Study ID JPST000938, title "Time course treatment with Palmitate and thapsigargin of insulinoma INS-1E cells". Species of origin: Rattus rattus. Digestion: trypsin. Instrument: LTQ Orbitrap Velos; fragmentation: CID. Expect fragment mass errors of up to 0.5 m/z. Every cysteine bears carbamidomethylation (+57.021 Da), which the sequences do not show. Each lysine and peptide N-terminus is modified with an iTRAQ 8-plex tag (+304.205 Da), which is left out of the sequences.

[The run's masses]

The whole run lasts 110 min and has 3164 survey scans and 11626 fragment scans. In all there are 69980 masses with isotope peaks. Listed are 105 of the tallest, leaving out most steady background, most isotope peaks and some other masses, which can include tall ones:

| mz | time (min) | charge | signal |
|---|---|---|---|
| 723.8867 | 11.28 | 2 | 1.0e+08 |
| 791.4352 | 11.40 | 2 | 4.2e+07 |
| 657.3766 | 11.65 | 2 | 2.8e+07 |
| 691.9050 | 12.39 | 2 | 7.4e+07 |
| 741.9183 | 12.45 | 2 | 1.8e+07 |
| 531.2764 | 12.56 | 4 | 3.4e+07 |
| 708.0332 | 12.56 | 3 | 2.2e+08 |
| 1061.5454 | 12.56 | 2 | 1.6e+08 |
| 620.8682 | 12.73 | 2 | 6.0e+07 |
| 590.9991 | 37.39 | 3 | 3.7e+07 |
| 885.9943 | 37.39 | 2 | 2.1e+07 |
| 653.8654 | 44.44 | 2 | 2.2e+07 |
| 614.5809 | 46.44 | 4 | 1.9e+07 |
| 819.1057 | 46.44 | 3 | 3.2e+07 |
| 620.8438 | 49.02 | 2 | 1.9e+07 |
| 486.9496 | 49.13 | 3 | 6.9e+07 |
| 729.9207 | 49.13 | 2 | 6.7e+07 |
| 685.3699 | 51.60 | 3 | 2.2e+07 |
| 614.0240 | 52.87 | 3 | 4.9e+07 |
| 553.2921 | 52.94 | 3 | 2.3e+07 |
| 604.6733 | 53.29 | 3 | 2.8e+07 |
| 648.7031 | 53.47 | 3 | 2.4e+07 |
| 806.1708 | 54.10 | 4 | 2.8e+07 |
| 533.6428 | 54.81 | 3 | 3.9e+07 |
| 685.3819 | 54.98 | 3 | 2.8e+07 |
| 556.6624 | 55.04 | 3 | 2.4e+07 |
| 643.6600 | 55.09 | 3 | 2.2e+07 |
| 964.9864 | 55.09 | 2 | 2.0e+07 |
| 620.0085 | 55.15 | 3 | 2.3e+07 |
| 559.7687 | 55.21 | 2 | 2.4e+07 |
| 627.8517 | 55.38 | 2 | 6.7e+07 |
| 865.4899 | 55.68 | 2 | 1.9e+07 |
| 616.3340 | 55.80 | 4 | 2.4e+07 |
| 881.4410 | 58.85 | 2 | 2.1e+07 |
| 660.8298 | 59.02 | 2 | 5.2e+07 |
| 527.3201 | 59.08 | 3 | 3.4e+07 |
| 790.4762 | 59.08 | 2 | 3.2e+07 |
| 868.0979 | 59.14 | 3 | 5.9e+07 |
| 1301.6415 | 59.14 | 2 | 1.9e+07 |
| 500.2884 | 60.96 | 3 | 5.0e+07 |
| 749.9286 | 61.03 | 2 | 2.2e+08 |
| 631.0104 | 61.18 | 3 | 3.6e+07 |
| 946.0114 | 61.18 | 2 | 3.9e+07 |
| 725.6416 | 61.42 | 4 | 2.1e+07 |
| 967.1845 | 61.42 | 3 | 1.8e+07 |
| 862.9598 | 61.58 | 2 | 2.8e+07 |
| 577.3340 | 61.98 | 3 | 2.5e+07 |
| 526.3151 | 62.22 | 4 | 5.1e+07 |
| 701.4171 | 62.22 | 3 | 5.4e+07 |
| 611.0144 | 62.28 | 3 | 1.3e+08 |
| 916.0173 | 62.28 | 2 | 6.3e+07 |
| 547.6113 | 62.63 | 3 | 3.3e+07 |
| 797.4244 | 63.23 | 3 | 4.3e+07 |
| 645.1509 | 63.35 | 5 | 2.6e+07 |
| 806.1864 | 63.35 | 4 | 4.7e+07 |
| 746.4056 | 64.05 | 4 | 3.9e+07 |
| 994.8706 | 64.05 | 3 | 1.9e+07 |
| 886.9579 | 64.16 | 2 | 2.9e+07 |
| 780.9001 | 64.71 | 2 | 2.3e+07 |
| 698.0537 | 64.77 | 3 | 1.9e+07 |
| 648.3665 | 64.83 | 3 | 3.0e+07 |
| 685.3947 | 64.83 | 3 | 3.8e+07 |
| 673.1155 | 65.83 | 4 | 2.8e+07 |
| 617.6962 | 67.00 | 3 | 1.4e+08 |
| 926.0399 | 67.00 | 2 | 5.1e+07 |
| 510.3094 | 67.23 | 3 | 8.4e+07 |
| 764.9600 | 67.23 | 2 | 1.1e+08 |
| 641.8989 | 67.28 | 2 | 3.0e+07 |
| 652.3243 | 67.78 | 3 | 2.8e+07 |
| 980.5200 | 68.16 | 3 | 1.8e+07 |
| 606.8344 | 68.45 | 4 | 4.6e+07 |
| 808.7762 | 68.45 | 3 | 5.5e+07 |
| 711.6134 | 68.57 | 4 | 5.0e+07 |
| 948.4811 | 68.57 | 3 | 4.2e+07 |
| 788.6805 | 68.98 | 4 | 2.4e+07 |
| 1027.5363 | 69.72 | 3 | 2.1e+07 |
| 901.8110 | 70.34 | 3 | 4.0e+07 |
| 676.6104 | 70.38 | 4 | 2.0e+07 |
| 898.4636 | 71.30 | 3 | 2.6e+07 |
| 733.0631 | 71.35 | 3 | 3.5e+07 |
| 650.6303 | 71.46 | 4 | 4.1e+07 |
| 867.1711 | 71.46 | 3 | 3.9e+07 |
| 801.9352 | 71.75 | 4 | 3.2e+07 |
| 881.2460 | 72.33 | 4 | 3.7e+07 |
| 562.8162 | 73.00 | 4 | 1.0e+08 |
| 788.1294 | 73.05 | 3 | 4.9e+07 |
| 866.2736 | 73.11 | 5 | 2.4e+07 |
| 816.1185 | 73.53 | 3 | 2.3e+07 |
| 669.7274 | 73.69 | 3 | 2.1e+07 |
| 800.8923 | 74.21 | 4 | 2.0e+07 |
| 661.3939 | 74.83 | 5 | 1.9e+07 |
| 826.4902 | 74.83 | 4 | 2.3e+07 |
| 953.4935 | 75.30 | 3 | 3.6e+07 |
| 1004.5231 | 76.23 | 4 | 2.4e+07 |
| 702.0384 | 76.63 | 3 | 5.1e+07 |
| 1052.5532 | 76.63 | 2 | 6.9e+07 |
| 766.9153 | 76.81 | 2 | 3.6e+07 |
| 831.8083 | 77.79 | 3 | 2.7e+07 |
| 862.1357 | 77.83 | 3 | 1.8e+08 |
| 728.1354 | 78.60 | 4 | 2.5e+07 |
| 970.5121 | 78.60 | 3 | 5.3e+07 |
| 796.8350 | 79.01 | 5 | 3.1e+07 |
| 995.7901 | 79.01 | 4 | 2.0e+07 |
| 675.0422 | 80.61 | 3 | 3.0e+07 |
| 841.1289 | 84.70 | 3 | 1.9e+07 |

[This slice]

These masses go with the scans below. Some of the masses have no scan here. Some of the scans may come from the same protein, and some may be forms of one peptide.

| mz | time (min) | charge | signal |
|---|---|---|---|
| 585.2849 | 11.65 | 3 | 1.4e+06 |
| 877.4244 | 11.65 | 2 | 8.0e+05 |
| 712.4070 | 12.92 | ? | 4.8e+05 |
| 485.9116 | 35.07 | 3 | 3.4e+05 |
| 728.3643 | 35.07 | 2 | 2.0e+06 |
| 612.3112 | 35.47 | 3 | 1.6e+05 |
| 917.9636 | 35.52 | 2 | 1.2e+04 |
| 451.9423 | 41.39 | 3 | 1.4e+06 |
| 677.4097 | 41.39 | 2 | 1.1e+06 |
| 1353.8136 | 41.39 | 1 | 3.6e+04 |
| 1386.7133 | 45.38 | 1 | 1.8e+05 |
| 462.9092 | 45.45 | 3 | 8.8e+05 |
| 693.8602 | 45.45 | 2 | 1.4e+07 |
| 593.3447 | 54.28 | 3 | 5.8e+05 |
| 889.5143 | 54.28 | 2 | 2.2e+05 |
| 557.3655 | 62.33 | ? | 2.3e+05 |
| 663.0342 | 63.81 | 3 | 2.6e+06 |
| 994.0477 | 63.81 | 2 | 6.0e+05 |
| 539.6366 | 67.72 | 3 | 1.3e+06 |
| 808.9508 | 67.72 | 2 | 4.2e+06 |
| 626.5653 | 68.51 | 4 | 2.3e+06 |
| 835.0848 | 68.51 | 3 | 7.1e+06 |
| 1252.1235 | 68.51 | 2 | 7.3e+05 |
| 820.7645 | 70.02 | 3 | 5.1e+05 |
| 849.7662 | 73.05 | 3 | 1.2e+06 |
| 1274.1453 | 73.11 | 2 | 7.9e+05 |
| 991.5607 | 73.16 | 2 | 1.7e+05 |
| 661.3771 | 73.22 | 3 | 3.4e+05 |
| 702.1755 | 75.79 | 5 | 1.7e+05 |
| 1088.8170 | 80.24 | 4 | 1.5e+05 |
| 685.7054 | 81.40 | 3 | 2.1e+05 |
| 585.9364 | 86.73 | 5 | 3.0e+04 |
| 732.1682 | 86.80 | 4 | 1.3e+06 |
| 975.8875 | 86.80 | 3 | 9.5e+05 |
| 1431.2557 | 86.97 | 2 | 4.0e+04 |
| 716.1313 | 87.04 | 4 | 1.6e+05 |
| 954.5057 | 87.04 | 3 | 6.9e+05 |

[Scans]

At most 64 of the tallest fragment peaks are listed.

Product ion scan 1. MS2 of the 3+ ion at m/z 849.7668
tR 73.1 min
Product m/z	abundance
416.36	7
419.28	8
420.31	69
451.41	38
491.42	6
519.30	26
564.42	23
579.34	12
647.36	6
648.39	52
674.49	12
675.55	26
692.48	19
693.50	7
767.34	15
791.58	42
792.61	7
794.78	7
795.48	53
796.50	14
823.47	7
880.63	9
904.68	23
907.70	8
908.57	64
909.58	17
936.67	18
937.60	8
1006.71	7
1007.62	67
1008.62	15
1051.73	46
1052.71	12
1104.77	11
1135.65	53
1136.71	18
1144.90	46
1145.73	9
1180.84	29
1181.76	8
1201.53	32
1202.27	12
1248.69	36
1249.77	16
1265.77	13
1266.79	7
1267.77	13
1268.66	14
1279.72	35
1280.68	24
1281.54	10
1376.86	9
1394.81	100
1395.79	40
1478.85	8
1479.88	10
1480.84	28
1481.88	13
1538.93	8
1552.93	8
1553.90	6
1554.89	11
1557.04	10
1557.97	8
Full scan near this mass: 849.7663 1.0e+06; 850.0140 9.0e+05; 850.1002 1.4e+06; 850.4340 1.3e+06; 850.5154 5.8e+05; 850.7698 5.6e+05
Peaks accounted for: 416.36 y3; 579.34 y4; 692.48 b3-NH3; 693.50 b3-NH3 isotope; 823.47 b4; 936.67 b5; 937.60 b5 isotope; 1104.77 b7; 1135.65 b16-H2O^2+; 1144.90 b16^2+; 1201.53 b17^2+; 1267.77 b8; 1479.88 b10
Leading candidate: YQLNLPAYPDTECVYRLQ
Estimated confidence: 0.99
Protein: NAD(P)H-hydrate epimerase (Naxe, B0BNM1, Rattus norvegicus)

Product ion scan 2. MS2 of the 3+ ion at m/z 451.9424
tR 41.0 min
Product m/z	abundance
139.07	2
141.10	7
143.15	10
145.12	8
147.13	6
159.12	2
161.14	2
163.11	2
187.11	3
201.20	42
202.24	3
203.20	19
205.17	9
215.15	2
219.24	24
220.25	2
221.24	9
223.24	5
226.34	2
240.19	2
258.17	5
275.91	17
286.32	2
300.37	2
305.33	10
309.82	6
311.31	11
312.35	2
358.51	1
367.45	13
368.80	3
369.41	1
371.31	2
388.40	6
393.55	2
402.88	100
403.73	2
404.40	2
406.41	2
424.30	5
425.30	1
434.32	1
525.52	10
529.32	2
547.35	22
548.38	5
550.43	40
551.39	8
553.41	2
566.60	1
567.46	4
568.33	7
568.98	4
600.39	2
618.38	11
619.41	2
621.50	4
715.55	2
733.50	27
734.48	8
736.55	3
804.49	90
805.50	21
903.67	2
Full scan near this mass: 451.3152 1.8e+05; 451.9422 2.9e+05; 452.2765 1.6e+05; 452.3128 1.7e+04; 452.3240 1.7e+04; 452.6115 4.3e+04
Peaks accounted for: 275.91 y2^2+; 311.31 y3^2+; 367.45 b4^2+; 368.80 y4^2+; 402.88 b5^2+; 547.35 b2; 548.38 b2 isotope; 550.43 y2; 551.39 y2 isotope; 618.38 b3; 619.41 b3 isotope; 621.50 y3; 733.50 b4; 734.48 b4 isotope; 736.55 y4; 804.49 b5; 805.50 b5 isotope
Leading candidate: EIADAVK
Estimated confidence: 0.99
Protein: Ac1164 (Pdhx, Q7TQ85, Rattus norvegicus)

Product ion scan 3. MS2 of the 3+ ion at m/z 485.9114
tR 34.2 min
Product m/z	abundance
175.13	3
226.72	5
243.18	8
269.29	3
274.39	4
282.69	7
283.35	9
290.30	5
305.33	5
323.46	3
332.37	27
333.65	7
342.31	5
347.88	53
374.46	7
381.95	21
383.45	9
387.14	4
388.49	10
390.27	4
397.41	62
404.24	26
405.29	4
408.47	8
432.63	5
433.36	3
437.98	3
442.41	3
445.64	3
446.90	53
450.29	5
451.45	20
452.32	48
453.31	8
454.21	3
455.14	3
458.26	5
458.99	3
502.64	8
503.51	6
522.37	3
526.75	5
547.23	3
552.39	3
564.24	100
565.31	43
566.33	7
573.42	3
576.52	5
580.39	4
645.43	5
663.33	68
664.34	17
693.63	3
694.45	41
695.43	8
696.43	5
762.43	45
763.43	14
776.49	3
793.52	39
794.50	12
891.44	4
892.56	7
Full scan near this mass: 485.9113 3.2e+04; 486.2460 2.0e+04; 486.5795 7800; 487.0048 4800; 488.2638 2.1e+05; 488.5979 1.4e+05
Peaks accounted for: 175.13 y1; 282.69 y4^2+; 290.30 y2; 332.37 y5^2+; 347.88 b3^2+; 381.95 y6^2+; 388.49 b4-H2O^2+; 397.41 b4^2+; 404.24 y3; 405.29 y3 isotope; 446.90 b5^2+; 452.32 b1; 453.31 b1 isotope; 502.64 y8^2+; 564.24 y4; 663.33 y5; 664.34 y5 isotope; 694.45 b3; 695.43 b3 isotope; 762.43 y6; 763.43 y6 isotope; 793.52 b4; 794.50 b4 isotope; 891.44 y7; 892.56 b5
Leading candidate: M(+15.99)IEVVCNDR
Estimated confidence: 0.99
Protein: Ubiquitin-like protein 5 (Ubl5, A0ABK0LJN3, Rattus norvegicus)

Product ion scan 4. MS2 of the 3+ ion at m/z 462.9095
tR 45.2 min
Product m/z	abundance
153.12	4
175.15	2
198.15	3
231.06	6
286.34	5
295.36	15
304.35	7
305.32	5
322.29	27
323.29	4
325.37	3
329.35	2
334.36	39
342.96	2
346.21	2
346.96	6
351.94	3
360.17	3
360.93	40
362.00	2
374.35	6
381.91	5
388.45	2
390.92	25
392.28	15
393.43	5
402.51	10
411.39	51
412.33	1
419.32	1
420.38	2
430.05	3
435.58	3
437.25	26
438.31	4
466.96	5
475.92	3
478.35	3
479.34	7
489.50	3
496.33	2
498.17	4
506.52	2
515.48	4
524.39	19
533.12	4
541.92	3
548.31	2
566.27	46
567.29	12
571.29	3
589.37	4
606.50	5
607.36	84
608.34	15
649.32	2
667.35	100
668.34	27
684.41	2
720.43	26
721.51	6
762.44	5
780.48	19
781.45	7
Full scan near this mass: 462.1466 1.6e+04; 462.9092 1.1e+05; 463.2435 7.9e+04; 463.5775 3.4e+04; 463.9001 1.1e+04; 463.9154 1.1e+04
Peaks accounted for: 175.15 y1; 322.29 y2; 334.36 y5^2+; 360.93 b4^2+; 390.92 y6^2+; 392.28 b1; 393.43 b1 isotope; 402.51 b5-H2O^2+; 411.39 b5^2+; 437.25 y3; 438.31 y3 isotope; 479.34 b2; 524.39 b7-H2O^2+; 566.27 y4; 567.29 y4 isotope; 589.37 b3-H2O; 607.36 b3; 608.34 b3 isotope; 667.35 y5; 668.34 y5 isotope; 720.43 b4; 721.51 b4 isotope; 762.44 y6-H2O; 780.48 y6; 781.45 y6 isotope
Leading candidate: SSQITEDFR
Estimated confidence: 0.99
Protein: Acyl-CoA 6-desaturase (Fads2, Q9Z122, Rattus norvegicus)

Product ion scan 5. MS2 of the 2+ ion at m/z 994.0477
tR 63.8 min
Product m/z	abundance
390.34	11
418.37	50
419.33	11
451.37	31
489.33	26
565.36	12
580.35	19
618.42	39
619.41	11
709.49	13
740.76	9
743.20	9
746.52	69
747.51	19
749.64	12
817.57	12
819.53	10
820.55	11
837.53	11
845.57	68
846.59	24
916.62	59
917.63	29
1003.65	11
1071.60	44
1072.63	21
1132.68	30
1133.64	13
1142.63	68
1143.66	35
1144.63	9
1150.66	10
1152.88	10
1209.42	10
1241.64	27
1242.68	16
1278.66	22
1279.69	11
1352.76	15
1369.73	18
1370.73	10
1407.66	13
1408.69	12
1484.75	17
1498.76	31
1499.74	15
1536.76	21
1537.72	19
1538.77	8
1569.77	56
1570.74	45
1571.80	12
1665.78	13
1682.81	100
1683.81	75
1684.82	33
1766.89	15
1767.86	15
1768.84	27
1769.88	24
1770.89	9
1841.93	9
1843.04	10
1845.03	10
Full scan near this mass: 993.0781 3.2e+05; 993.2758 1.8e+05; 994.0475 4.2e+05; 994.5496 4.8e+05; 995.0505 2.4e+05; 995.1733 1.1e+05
Peaks accounted for: 390.34 a1; 418.37 b1; 419.33 b1 isotope; 451.37 y1; 489.33 b2; 580.35 y2; 618.42 b3; 619.41 b3 isotope; 709.49 y3; 746.52 b4; 747.51 b4 isotope; 817.57 a5; 819.53 y4-H2O; 820.55 y4-NH3; 837.53 y4; 845.57 b5; 846.59 b5 isotope; 916.62 b6; 917.63 b6 isotope; 1003.65 b7; 1071.60 y6; 1072.63 y6 isotope; 1132.68 b8-H2O; 1142.63 y7; 1143.66 y7 isotope; 1150.66 b8; 1241.64 y8; 1242.68 y8 isotope; 1278.66 b9; 1279.69 b9 isotope; 1352.76 y9-NH3; 1369.73 y9; 1370.73 y9 isotope; 1407.66 b10; 1408.69 b10 isotope; 1498.76 y10; 1499.74 y10 isotope; 1536.76 b11; 1537.72 b11 isotope; 1569.77 y11; 1570.74 y11 isotope
Leading candidate: IAEQVASFQEEK
Estimated confidence: 0.99
Protein: Catenin alpha-1 (Ctnna1, Q5U302, Rattus norvegicus)

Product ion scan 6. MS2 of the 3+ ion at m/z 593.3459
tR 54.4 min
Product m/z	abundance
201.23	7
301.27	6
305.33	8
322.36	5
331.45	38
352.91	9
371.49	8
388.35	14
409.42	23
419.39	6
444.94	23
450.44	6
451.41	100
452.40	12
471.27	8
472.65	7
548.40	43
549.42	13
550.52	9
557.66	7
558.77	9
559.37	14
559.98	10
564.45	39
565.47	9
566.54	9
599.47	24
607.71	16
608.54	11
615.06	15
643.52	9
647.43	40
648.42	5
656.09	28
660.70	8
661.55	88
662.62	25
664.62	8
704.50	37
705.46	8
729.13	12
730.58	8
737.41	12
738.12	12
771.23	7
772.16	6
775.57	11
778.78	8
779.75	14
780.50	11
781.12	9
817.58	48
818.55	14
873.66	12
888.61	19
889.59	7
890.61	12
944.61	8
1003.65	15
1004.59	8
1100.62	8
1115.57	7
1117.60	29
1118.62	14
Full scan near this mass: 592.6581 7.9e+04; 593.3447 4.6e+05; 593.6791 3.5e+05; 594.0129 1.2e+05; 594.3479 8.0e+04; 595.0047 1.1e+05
Peaks accounted for: 331.45 y3^2+; 352.91 b4^2+; 388.35 y4^2+; 409.42 b5^2+; 419.39 b1; 444.94 b6^2+; 451.41 y1; 452.40 y1 isotope; 548.40 b2; 549.42 b2 isotope; 559.37 b8^2+; 564.45 y2; 565.47 y2 isotope; 566.54 y8^2+; 643.52 y3-H2O; 647.43 b3; 648.42 b3 isotope; 661.55 y3; 662.62 y3 isotope; 664.62 b10^2+; 704.50 b4; 705.46 b4 isotope; 775.57 y4; 817.58 b5; 818.55 b5 isotope; 888.61 b6; 889.59 b6 isotope; 890.61 y5; 944.61 y6-NH3; 1003.65 b7; 1004.59 b7 isotope; 1100.62 b8-NH3; 1117.60 b8; 1118.62 b8 isotope
Leading candidate: NEVGLADNPLK
Estimated confidence: 0.99
Protein: DnaJ homolog subfamily C member 17 (Dnajc17, D3ZSC8, Rattus norvegicus)

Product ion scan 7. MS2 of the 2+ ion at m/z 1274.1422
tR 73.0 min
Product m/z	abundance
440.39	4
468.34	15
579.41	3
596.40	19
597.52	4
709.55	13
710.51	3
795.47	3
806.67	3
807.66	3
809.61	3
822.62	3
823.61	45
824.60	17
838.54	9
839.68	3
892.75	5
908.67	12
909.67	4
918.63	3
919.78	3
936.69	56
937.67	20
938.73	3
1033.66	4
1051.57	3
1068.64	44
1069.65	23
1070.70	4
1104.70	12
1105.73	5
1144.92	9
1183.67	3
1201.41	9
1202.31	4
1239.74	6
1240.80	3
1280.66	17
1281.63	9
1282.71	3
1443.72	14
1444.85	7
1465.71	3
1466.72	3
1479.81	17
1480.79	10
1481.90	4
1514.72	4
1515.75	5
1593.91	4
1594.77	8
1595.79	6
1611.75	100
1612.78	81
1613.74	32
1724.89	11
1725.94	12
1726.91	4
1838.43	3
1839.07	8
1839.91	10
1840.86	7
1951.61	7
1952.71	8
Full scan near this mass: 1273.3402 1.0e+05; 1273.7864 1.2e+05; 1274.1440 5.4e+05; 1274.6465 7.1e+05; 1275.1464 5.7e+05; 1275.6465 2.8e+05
Same neutral mass as scan 1, at another charge and at about the same time. The peaks in common include scan 1's b4, b5, b7, b10, b16^2+ and b17^2+.
Peaks accounted for: 440.39 a1; 468.34 b1; 596.40 b2; 597.52 b2 isotope; 709.55 b3; 710.51 b3 isotope; 795.47 a4; 823.61 b4; 824.60 b4 isotope; 838.54 y6; 839.68 y6 isotope; 908.67 a5; 918.63 b5-H2O; 936.69 b5; 937.67 b5 isotope; 1033.66 b6; 1051.57 y8-NH3; 1068.64 y8; 1069.65 y8 isotope; 1104.70 b7; 1105.73 b7 isotope; 1144.92 b16^2+; 1183.67 y9; 1201.41 b17^2+; 1239.74 a8; 1280.66 y10; 1281.63 y10 isotope; 1443.72 y11; 1444.85 y11 isotope; 1479.81 b10; 1480.79 b10 isotope; 1514.72 y12; 1515.75 y12 isotope; 1593.91 y13-H2O; 1594.77 y13-NH3; 1595.79 y13-NH3 isotope; 1611.75 y13; 1612.78 y13 isotope; 1724.89 y14; 1725.94 y14 isotope; 1839.07 y15; 1839.91 y15 isotope
Leading candidate: YQLNLPAYPDTECVYRLQ
Estimated confidence: 0.99
Protein: NAD(P)H-hydrate epimerase (Naxe, B0BNM1, Rattus norvegicus)

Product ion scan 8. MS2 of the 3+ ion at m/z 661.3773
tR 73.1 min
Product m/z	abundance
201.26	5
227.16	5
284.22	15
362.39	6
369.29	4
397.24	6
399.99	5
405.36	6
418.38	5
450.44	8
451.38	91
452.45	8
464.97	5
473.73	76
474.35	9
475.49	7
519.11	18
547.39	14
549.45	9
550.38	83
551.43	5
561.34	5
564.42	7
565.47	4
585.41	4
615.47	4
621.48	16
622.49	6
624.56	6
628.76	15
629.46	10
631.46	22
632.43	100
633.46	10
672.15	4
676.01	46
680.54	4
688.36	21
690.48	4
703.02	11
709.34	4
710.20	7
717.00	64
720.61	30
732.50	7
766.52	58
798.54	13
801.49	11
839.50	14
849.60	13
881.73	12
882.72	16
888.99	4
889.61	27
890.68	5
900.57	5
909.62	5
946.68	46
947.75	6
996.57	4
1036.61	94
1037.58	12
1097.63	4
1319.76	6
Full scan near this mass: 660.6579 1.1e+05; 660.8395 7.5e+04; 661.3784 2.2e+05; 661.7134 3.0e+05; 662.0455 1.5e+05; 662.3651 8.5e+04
Peaks accounted for: 451.38 y1; 452.45 y1 isotope; 464.97 y6-H2O^2+; 473.73 y6^2+; 519.11 b6^2+; 547.39 y7^2+; 550.38 y2; 551.43 y2 isotope; 632.43 b3; 633.46 b3 isotope; 676.01 y9^2+; 717.00 b10^2+; 720.61 y4; 732.50 y10^2+; 766.52 b11^2+; 849.60 y5; 889.61 b5; 890.68 b5 isotope; 946.68 y6; 947.75 y6 isotope; 1036.61 b6; 1037.58 b6 isotope; 1319.76 b9
Leading candidate: DVLPCFPEGLVK
Estimated confidence: 0.99
Protein: a variant or close relative of Ribosomal RNA processing 12 (Rrp12, M0R3M8, Rattus norvegicus)

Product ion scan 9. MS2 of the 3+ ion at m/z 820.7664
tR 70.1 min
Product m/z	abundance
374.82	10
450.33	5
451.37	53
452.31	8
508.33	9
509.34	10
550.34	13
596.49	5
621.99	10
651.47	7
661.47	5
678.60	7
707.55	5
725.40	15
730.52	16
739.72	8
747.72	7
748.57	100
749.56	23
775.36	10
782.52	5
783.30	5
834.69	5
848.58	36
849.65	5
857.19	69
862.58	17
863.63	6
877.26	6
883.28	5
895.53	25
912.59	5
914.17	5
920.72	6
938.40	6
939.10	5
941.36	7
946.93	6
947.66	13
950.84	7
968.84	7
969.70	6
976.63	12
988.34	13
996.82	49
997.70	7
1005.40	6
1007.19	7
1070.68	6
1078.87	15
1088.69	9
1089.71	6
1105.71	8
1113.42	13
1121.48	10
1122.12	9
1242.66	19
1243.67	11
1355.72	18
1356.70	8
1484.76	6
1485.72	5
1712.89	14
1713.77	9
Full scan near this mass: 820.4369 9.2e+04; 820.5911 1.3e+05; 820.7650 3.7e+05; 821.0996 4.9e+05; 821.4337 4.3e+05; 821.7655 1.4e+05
Peaks accounted for: 374.82 y4^2+; 451.37 y1; 452.31 y1 isotope; 509.34 b2; 550.34 y2; 596.49 b3; 621.99 b8^2+; 651.47 y3; 678.60 b9^2+; 725.40 b4; 730.52 y4-H2O; 748.57 y4; 749.56 y4 isotope; 782.52 b5; 857.19 b12^2+; 862.58 y5; 863.63 y5 isotope; 895.53 b6; 946.93 b14-H2O^2+; 976.63 y6; 996.82 b15-H2O^2+; 1088.69 y7-NH3; 1089.71 y7-NH3 isotope; 1105.71 y7; 1242.66 b8; 1243.67 b8 isotope; 1355.72 b9; 1356.70 b9 isotope; 1484.76 b10; 1485.72 b10 isotope; 1712.89 b12; 1713.77 b12 isotope
Leading candidate: GFSEGLW(+31.99)EIENNPTVK
Estimated confidence: 0.90
Protein: Hepatoma-derived growth factor (Hdgf, Q8VHK7, Rattus norvegicus)

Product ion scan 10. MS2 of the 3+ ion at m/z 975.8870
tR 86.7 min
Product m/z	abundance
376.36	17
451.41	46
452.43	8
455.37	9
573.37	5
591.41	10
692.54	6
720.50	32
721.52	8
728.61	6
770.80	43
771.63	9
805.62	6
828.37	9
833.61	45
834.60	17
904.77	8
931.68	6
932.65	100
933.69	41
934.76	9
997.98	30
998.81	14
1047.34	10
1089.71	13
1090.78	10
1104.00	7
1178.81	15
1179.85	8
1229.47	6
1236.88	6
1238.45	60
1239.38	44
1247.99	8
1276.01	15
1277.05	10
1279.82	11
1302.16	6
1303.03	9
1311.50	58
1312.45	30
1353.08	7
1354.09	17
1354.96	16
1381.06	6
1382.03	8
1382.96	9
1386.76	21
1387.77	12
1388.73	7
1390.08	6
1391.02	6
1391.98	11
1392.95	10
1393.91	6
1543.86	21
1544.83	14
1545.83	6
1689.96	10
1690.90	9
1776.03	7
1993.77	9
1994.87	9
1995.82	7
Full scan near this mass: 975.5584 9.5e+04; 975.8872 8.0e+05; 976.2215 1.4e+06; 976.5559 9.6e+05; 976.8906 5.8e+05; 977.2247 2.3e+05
Peaks accounted for: 376.36 b1; 451.41 y1; 452.43 y1 isotope; 573.37 b3-H2O; 591.41 b3; 720.50 b4; 721.52 b4 isotope; 770.80 y10^2+; 805.62 a5; 828.37 y11^2+; 833.61 b5; 834.60 b5 isotope; 932.65 b6; 933.69 b6 isotope; 997.98 y14^2+; 1047.34 y15^2+; 1104.00 y16^2+; 1178.81 y7; 1179.85 y7 isotope; 1229.47 b19-H2O^2+; 1238.45 b19^2+; 1276.01 y19^2+; 1279.82 y8; 1386.76 b10; 1387.77 b10 isotope; 1392.95 y9; 1393.91 y9 isotope
Leading candidate: ASQELVPIEDFITPVRFLDK
Estimated confidence: 0.99
Protein: Large ribosomal subunit protein mL40 (Mrpl40, P83565, Rattus norvegicus)

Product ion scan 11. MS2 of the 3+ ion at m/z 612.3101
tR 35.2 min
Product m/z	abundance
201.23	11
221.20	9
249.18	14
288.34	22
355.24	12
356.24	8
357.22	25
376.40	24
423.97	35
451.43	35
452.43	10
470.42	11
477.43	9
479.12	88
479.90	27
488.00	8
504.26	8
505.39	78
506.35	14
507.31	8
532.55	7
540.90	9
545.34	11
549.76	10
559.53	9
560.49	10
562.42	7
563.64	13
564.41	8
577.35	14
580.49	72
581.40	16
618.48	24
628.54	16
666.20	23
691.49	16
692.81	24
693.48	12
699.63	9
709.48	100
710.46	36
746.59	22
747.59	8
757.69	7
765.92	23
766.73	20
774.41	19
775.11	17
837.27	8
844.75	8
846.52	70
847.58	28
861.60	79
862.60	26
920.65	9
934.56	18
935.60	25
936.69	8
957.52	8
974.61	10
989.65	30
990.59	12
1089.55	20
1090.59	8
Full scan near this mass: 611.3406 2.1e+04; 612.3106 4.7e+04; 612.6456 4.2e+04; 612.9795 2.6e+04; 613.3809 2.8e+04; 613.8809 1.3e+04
Peaks accounted for: 288.34 y2; 376.40 b1; 423.97 y6^2+; 451.43 y3; 452.43 y3 isotope; 477.43 a2; 488.00 y7^2+; 505.39 b2; 506.35 b2 isotope; 545.34 y8^2+; 562.42 y4-H2O; 580.49 y4; 581.40 y4 isotope; 618.48 b3; 628.54 b8^2+; 666.20 y10^2+; 691.49 y5-H2O; 692.81 b9^2+; 709.48 y5; 710.46 y5 isotope; 746.59 b4; 747.59 b4 isotope; 774.41 b10^2+; 846.52 y6; 847.58 y6 isotope; 861.60 b5; 862.60 b5 isotope; 957.52 y7-NH3; 974.61 y7; 989.65 b6; 990.59 b6 isotope; 1089.55 y8; 1090.59 y8 isotope
Leading candidate: AEIQDQHEEYIR
Estimated confidence: 0.99
Protein: Kinesin-like protein KIF3C (Kif3c, O55165, Rattus norvegicus)

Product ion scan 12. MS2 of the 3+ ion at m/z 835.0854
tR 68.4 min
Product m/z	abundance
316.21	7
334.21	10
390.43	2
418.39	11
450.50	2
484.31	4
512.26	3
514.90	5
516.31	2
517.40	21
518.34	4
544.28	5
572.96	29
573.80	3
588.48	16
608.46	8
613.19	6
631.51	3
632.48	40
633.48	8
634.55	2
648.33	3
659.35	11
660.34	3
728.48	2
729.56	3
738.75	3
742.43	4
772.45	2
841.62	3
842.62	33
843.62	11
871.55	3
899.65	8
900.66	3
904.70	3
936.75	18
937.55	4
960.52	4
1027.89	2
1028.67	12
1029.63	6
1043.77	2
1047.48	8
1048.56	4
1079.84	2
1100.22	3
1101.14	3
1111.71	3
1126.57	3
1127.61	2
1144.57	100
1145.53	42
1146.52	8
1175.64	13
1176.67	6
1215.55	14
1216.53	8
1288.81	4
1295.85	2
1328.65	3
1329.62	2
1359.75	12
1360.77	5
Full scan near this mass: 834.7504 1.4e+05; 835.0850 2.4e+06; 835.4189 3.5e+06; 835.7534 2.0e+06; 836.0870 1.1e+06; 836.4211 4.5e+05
Peaks accounted for: 390.43 a1; 418.39 b1; 484.31 y4; 517.40 b2; 518.34 b2 isotope; 572.96 y9^2+; 588.48 b8^2+; 608.46 y10^2+; 632.48 b3; 633.48 b3 isotope; 742.43 y6; 772.45 b12^2+; 842.62 b5; 843.62 b5 isotope; 899.65 b6; 900.66 b6 isotope; 936.75 y16^2+; 960.52 y7; 1028.67 b7; 1029.63 b7 isotope; 1043.77 y18^2+; 1047.48 y8; 1048.56 y8 isotope; 1126.57 y9-H2O; 1127.61 y9-H2O isotope; 1144.57 y9; 1145.53 y9 isotope; 1175.64 b8; 1176.67 b8 isotope; 1215.55 y10; 1216.53 y10 isotope; 1288.81 b9; 1328.65 y11; 1329.62 y11 isotope; 1359.75 b10; 1360.77 b10 isotope
Leading candidate: LVDPLGEM(+15.99)LAPSW(+31.99)EEHATR
Estimated confidence: 0.90
Protein: Phosphoacetylglucosamine mutase (Pgm3, A6I1U8, Rattus norvegicus)

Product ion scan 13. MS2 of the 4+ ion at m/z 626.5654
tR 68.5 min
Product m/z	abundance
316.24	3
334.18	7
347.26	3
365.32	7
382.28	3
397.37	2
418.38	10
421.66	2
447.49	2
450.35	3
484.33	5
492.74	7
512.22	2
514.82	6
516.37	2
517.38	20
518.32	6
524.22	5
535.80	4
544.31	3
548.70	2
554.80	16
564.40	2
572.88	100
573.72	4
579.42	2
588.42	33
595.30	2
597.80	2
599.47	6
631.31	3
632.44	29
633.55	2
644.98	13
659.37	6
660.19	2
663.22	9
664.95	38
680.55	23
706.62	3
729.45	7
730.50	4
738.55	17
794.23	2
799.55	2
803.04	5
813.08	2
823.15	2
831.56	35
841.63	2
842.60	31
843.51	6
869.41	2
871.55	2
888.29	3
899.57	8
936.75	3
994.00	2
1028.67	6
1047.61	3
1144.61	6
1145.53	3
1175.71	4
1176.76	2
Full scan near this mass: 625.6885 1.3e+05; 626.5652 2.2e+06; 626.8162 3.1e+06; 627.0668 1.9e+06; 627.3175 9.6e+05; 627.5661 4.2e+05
Same neutral mass as scan 12, at another charge and at about the same time. Recurring here: scan 12's b6, b7, b8, b8^2+, y4, y8, y9 and y9^2+.
Peaks accounted for: 347.26 y3; 418.38 b1; 484.33 y4; 517.38 b2; 518.32 b2 isotope; 554.80 y14^3+; 572.88 y9^2+; 588.42 b8^2+; 632.44 b3; 633.55 b3 isotope; 644.98 b9^2+; 663.22 y17^3+; 664.95 y11^2+; 680.55 b10^2+; 729.45 b4; 730.50 b4 isotope; 738.55 y12^2+; 803.04 y13^2+; 831.56 y14^2+; 842.60 b5; 843.51 b5 isotope; 899.57 b6; 1028.67 b7; 1047.61 y8; 1144.61 y9; 1145.53 y9 isotope; 1175.71 b8; 1176.76 b8 isotope
Leading candidate: LVDPLGEM(+15.99)LAPSW(+31.99)EEHATR
Estimated confidence: 0.85
Close rivals: anything else, 0.15
Protein: Phosphoacetylglucosamine mutase (Pgm3, A6I1U8, Rattus norvegicus)

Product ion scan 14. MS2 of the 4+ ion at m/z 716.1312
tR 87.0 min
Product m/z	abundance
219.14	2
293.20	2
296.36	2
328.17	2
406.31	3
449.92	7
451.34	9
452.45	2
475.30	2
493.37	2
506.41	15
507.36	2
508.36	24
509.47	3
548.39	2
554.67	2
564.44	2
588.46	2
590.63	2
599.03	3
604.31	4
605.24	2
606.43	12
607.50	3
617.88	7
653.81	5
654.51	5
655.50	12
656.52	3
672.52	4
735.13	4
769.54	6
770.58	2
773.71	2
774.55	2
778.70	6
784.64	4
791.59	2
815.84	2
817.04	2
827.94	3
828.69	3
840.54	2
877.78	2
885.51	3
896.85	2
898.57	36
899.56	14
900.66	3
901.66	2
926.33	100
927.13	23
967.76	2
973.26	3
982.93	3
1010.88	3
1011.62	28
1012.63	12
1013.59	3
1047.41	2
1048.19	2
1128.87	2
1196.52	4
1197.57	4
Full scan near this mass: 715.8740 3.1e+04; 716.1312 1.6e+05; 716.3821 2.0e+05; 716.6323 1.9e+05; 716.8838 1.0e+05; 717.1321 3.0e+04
Peaks accounted for: 406.31 b1; 451.34 y1; 452.45 y1 isotope; 493.37 b2; 506.41 b6^2+; 508.36 y2; 509.47 y2 isotope; 588.46 b3-H2O; 606.43 b3; 607.50 b3 isotope; 655.50 y3; 656.52 y3 isotope; 735.13 y10^2+; 769.54 b4; 770.58 b4 isotope; 898.57 b5; 899.56 b5 isotope; 926.33 y14^2+; 1011.62 b6; 1012.63 b6 isotope
Leading candidate: TSLYEIPVVSSSSFFEEFGK
Estimated confidence: 0.99
Protein: Inhibitor of Bruton tyrosine kinase (Ibtk, A0A8I5ZUJ7, Rattus norvegicus)

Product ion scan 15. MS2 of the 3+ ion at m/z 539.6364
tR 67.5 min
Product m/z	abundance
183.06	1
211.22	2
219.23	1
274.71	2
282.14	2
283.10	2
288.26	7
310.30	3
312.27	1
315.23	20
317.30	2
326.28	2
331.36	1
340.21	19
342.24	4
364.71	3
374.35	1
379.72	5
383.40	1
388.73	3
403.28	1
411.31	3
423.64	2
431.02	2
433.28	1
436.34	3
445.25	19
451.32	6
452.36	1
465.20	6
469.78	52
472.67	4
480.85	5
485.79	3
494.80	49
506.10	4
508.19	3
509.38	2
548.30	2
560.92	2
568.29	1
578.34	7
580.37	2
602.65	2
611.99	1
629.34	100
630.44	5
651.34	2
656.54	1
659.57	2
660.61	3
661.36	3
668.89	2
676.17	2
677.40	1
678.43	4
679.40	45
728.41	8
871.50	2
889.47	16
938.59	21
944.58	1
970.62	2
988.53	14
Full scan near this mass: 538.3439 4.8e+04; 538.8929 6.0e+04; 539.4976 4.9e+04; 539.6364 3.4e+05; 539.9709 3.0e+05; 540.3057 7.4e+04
Peaks accounted for: 288.26 y2; 315.23 y5^2+; 340.21 b3^2+; 364.71 y6^2+; 436.34 b5-H2O^2+; 445.25 b5^2+; 465.20 b1; 469.78 y8^2+; 485.79 b6-H2O^2+; 494.80 b6^2+; 578.34 b2; 629.34 y5; 630.44 y5 isotope; 651.34 a3; 661.36 b3-H2O; 679.40 b3; 728.41 y6; 889.47 b5; 938.59 y8; 988.53 b6
Leading candidate: CLTPLVPEDLR
Estimated confidence: 0.99
Protein: RAD21 homolog (S. pombe) (Rad21, A0A8I6ANZ0, Rattus norvegicus)

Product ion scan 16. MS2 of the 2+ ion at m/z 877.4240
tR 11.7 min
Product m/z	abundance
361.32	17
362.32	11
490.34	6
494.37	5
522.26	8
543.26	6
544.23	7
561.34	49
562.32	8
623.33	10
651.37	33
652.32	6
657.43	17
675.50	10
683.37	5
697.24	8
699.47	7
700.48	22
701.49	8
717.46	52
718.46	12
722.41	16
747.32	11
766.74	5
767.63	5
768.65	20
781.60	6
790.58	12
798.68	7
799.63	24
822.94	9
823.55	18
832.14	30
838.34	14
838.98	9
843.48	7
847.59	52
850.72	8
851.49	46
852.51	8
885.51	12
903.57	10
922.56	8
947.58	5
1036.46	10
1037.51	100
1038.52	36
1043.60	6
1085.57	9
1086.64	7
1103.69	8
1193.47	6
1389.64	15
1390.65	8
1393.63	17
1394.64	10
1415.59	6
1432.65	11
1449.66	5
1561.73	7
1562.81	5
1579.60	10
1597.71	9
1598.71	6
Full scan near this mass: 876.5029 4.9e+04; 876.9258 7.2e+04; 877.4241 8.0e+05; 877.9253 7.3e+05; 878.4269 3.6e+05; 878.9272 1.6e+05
Peaks accounted for: 361.32 y3; 362.32 b1; 490.34 y4; 494.37 a2; 522.26 b2; 561.34 y5; 562.32 y5 isotope; 623.33 a3; 651.37 b3; 652.32 b3 isotope; 699.47 y6-H2O; 700.48 y6-NH3; 701.49 y6-NH3 isotope; 717.46 y6; 718.46 y6 isotope; 722.41 b4; 790.58 b12^2+; 851.49 b5; 852.51 b5 isotope; 885.51 y8-H2O; 903.57 y8; 922.56 b6; 1037.51 b7; 1038.52 b7 isotope; 1085.57 y10-H2O; 1103.69 y10; 1193.47 b8; 1393.63 b10; 1394.64 b10 isotope; 1561.73 b12-H2O
Leading candidate: GCEAEADRAEVSR
Estimated confidence: 0.99
Protein: Ribosomal RNA processing 12 (Rrp12, M0R3M8, Rattus norvegicus)

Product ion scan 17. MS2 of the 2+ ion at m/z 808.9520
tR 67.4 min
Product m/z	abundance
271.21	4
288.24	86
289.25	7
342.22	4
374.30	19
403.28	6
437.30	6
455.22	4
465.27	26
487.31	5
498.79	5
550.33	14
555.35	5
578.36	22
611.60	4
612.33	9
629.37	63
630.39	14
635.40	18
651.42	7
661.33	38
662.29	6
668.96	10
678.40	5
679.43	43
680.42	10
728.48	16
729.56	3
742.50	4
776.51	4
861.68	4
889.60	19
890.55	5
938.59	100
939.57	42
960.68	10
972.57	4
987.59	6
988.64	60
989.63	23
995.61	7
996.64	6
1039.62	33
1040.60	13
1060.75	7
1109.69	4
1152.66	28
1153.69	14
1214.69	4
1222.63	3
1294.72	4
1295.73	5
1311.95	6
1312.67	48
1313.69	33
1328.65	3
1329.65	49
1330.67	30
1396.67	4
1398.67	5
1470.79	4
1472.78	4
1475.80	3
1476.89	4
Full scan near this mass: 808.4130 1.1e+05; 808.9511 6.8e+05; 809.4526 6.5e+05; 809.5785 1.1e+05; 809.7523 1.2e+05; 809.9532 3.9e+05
The same neutral mass as scan 15, in a different charge state and at about the same time. The peaks in common include scan 15's b2, b3, b5, b6, y2, y5, y6 and y8.
Peaks accounted for: 271.21 y2-NH3; 288.24 y2; 403.28 y3; 437.30 a1; 465.27 b1; 550.33 a2; 578.36 b2; 612.33 y5-NH3; 629.37 y5; 630.39 y5 isotope; 651.42 a3; 661.33 b3-H2O; 662.29 b3-H2O isotope; 679.43 b3; 680.42 b3 isotope; 728.48 y6; 729.56 y6 isotope; 776.51 b4; 889.60 b5; 890.55 b5 isotope; 938.59 y8; 939.57 y8 isotope; 960.68 a6; 988.64 b6; 989.63 b6 isotope; 1039.62 y9; 1040.60 y9 isotope; 1152.66 y10; 1153.69 y10 isotope; 1214.69 b8; 1329.65 b9; 1330.67 b9 isotope
Leading candidate: CLTPLVPEDLR
Estimated confidence: 0.99
Protein: RAD21 homolog (S. pombe) (Rad21, A0A8I6ANZ0, Rattus norvegicus)

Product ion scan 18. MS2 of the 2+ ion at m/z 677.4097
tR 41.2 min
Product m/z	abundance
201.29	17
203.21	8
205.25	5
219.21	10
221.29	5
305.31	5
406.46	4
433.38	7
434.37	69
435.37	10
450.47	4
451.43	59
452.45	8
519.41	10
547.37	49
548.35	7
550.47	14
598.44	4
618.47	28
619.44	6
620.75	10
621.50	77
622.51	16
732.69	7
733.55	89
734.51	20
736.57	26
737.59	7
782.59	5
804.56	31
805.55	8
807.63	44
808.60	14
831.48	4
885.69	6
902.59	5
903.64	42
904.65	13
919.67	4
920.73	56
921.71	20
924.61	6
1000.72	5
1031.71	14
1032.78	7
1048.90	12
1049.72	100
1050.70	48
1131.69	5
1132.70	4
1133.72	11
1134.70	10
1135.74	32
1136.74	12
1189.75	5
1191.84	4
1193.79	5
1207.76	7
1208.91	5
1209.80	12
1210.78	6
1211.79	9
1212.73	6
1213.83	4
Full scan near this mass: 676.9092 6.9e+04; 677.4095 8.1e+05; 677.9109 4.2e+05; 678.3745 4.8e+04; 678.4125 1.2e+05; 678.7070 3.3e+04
Same neutral mass as scan 2, at another charge and at about the same time. Shared peaks include that scan's b2, b3, b4, b5, y2, y3 and y4.
Peaks accounted for: 406.46 a1; 433.38 y1-H2O; 434.37 b1; 435.37 b1 isotope; 451.43 y1; 452.45 y1 isotope; 519.41 a2; 547.37 b2; 548.35 b2 isotope; 550.47 y2; 618.47 b3; 619.44 b3 isotope; 621.50 y3; 622.51 y3 isotope; 733.55 b4; 734.51 b4 isotope; 736.57 y4; 737.59 y4 isotope; 804.56 b5; 805.55 b5 isotope; 807.63 y5; 808.60 y5 isotope; 885.69 b6-H2O; 902.59 y6-H2O; 903.64 b6; 904.65 b6 isotope; 920.73 y6; 921.71 y6 isotope
Leading candidate: EIADAVK
Estimated confidence: 0.99
Protein: Ac1164 (Pdhx, Q7TQ85, Rattus norvegicus)

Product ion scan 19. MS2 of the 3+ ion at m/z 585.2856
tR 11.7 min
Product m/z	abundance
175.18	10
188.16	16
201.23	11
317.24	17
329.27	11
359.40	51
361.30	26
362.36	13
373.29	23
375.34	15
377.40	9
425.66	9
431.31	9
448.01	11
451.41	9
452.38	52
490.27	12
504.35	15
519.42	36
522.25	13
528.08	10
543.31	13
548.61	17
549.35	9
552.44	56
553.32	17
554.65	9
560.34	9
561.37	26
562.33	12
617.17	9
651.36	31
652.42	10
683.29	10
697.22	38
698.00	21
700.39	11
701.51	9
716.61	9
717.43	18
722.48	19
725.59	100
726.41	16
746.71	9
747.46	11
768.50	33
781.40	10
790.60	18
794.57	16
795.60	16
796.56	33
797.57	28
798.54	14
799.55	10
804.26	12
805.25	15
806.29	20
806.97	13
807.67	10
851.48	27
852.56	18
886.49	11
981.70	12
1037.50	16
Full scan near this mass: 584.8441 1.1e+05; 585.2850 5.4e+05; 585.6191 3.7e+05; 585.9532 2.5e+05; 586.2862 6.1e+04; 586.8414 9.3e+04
The same neutral mass as scan 16, at another charge and at about the same time. The peaks in common include that scan's b4, b5, b7, b12^2+, y3, y4, y5 and y6.
Peaks accounted for: 175.18 y1; 359.40 y6^2+; 361.30 y3; 452.38 y8^2+; 490.27 y4; 504.35 b2-H2O; 519.42 b7^2+; 522.25 b2; 543.31 y5-H2O or y10-H2O^2+; 552.44 y10^2+; 561.37 y5; 562.33 y5 isotope; 617.17 y11^2+; 651.36 b3; 652.42 b3 isotope; 697.22 y12^2+ or b10^2+; 717.43 y6; 722.48 b4; 790.60 b12^2+; 851.48 b5; 852.56 b5 isotope; 1037.50 b7
Leading candidate: GCEAEADRAEVSR
Estimated confidence: 0.99
Protein: Ribosomal RNA processing 12 (Rrp12, M0R3M8, Rattus norvegicus)

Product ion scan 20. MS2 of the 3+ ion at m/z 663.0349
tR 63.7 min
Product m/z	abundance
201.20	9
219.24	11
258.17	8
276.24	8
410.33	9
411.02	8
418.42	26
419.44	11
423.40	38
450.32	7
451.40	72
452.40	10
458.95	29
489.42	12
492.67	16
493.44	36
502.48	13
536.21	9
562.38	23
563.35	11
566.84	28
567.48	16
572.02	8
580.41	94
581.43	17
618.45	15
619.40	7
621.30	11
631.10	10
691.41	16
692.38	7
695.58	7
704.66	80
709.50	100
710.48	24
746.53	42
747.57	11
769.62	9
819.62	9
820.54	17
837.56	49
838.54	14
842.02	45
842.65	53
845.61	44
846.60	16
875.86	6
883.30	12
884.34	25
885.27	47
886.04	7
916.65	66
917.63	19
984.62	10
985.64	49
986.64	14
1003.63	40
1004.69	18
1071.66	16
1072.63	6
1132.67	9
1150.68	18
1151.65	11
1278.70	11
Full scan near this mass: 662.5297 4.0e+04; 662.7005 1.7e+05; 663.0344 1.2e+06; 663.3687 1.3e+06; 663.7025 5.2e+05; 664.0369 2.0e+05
Same neutral mass as scan 5, in a different charge state and at about the same time. Recurring here: scan 5's b7, b8, b9, y1, y2, y3, y4 and y6.
Peaks accounted for: 418.42 b1; 423.40 b5^2+; 451.40 y1; 452.40 y1 isotope; 458.95 b6^2+; 489.42 b2; 502.48 b7^2+; 572.02 y7^2+; 580.41 y2; 581.43 y2 isotope; 618.45 b3; 619.40 b3 isotope; 621.30 y8^2+; 631.10 b9-H2O^2+; 691.41 y3-H2O; 692.38 y3-H2O isotope; 695.58 b10-H2O^2+; 704.66 b10^2+; 709.50 y3; 710.48 y3 isotope; 746.53 b4; 747.57 b4 isotope; 819.62 y4-H2O; 820.54 y4-NH3; 837.56 y4; 838.54 y4 isotope; 845.61 b5; 846.60 b5 isotope; 916.65 b6; 917.63 b6 isotope; 984.62 y5; 985.64 b7-H2O; 986.64 b7-H2O isotope; 1003.63 b7; 1004.69 b7 isotope; 1071.66 y6; 1072.63 y6 isotope; 1132.67 b8-H2O; 1150.68 b8; 1151.65 b8 isotope; 1278.70 b9
Leading candidate: IAEQVASFQEEK
Estimated confidence: 0.99
Protein: Catenin alpha-1 (Ctnna1, Q5U302, Rattus norvegicus)

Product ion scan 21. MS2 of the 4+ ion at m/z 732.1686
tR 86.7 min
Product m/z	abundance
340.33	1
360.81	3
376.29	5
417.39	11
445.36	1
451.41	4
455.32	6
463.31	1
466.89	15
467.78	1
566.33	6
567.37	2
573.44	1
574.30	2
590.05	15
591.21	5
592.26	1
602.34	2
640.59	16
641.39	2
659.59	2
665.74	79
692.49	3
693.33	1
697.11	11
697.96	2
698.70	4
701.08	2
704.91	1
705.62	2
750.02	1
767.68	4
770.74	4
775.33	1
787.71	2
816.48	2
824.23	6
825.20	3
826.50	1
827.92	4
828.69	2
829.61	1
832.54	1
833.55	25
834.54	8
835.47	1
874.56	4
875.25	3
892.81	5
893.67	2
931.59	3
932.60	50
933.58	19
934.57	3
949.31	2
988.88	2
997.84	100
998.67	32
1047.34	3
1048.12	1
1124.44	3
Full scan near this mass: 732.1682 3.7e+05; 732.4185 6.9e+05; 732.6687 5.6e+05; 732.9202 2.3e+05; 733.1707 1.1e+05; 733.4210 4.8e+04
Same neutral mass as scan 10, in a different charge state and at about the same time. The peaks in common include scan 10's b1, b5, b6, y1, y10^2+, y11^2+, y14^2+ and y15^2+.
Peaks accounted for: 376.29 b1; 417.39 b5^2+; 451.41 y1; 466.89 b6^2+; 566.33 y2; 567.37 y2 isotope; 574.30 b3-NH3; 590.05 y7^2+; 640.59 y8^2+; 665.74 y14^3+; 697.11 y9^2+; 767.68 b11^2+; 770.74 y10^2+; 824.23 b12^2+; 827.92 y11^2+; 833.55 b5; 834.54 b5 isotope; 874.56 b13^2+; 892.81 y12^2+; 932.60 b6; 933.58 b6 isotope; 997.84 y14^2+; 1047.34 y15^2+; 1124.44 b17^2+
Leading candidate: ASQELVPIEDFITPVRFLDK
Estimated confidence: 0.99
Protein: Large ribosomal subunit protein mL40 (Mrpl40, P83565, Rattus norvegicus)

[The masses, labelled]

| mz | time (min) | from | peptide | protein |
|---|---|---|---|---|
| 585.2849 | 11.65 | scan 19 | GCEAEADRAEVSR | Rrp12 |
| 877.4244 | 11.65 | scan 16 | GCEAEADRAEVSR | Rrp12 |
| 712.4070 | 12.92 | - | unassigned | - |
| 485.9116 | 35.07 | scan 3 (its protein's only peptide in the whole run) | M(+15.99)IEVVCNDR | Ubl5 (rests on one peptide) |
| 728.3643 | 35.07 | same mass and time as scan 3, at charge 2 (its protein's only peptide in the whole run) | M(+15.99)IEVVCNDR | Ubl5 (rests on one peptide) |
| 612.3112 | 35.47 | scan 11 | AEIQDQHEEYIR | Kif3c |
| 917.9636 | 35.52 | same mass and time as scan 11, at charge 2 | AEIQDQHEEYIR | Kif3c |
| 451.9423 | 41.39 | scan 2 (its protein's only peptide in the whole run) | EIADAVK | Pdhx (rests on one peptide) |
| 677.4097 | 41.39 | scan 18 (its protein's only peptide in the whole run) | EIADAVK | Pdhx (rests on one peptide) |
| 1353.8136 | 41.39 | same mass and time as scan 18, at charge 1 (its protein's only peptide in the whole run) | EIADAVK | Pdhx (rests on one peptide) |
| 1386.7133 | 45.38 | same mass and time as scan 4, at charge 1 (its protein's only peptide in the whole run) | SSQITEDFR | Fads2 (rests on one peptide) |
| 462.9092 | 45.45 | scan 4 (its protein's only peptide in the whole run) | SSQITEDFR | Fads2 (rests on one peptide) |
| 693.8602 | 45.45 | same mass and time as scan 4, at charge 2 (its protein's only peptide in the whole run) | SSQITEDFR | Fads2 (rests on one peptide) |
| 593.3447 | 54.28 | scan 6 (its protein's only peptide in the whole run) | NEVGLADNPLK | Dnajc17 (rests on one peptide) |
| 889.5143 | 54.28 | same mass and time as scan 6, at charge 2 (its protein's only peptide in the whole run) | NEVGLADNPLK | Dnajc17 (rests on one peptide) |
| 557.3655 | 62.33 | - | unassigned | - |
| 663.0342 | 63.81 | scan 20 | IAEQVASFQEEK | Ctnna1 |
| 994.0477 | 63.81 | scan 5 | IAEQVASFQEEK | Ctnna1 |
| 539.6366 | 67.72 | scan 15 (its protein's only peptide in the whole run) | CLTPLVPEDLR | Rad21 (rests on one peptide) |
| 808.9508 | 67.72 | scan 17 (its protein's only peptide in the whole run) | CLTPLVPEDLR | Rad21 (rests on one peptide) |
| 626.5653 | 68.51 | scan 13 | LVDPLGEM(+15.99)LAPSW(+31.99)EEHATR | Pgm3 |
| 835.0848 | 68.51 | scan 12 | LVDPLGEM(+15.99)LAPSW(+31.99)EEHATR | Pgm3 |
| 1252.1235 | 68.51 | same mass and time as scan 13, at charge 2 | LVDPLGEM(+15.99)LAPSW(+31.99)EEHATR | Pgm3 |
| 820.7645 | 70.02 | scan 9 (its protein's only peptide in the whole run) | GFSEGLW(+31.99)EIENNPTVK | Hdgf (rests on one peptide) |
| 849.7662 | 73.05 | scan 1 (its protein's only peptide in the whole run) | YQLNLPAYPDTECVYRLQ | Naxe (rests on one peptide) |
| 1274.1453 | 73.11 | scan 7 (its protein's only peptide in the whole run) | YQLNLPAYPDTECVYRLQ | Naxe (rests on one peptide) |
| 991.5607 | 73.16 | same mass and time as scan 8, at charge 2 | DVLPCFPEGLVK | a variant or close relative of Rrp12 |
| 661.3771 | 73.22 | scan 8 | DVLPCFPEGLVK | a variant or close relative of Rrp12 |
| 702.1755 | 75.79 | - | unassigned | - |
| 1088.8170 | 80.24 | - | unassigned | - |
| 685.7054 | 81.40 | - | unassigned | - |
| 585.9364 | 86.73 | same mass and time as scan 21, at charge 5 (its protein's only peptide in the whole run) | ASQELVPIEDFITPVRFLDK | Mrpl40 (rests on one peptide) |
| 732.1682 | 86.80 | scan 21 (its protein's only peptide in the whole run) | ASQELVPIEDFITPVRFLDK | Mrpl40 (rests on one peptide) |
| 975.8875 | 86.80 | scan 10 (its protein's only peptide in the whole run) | ASQELVPIEDFITPVRFLDK | Mrpl40 (rests on one peptide) |
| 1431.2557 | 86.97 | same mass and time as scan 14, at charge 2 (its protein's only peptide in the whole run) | TSLYEIPVVSSSSFFEEFGK | Ibtk (rests on one peptide) |
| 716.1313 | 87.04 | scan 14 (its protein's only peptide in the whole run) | TSLYEIPVVSSSSFFEEFGK | Ibtk (rests on one peptide) |
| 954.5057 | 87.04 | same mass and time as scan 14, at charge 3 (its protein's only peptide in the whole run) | TSLYEIPVVSSSSFFEEFGK | Ibtk (rests on one peptide) |

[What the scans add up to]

- Scans 8, 16 and 19: 2 peptides of Ribosomal RNA processing 12 (Rrp12, M0R3M8, Rattus norvegicus) or of its close relatives.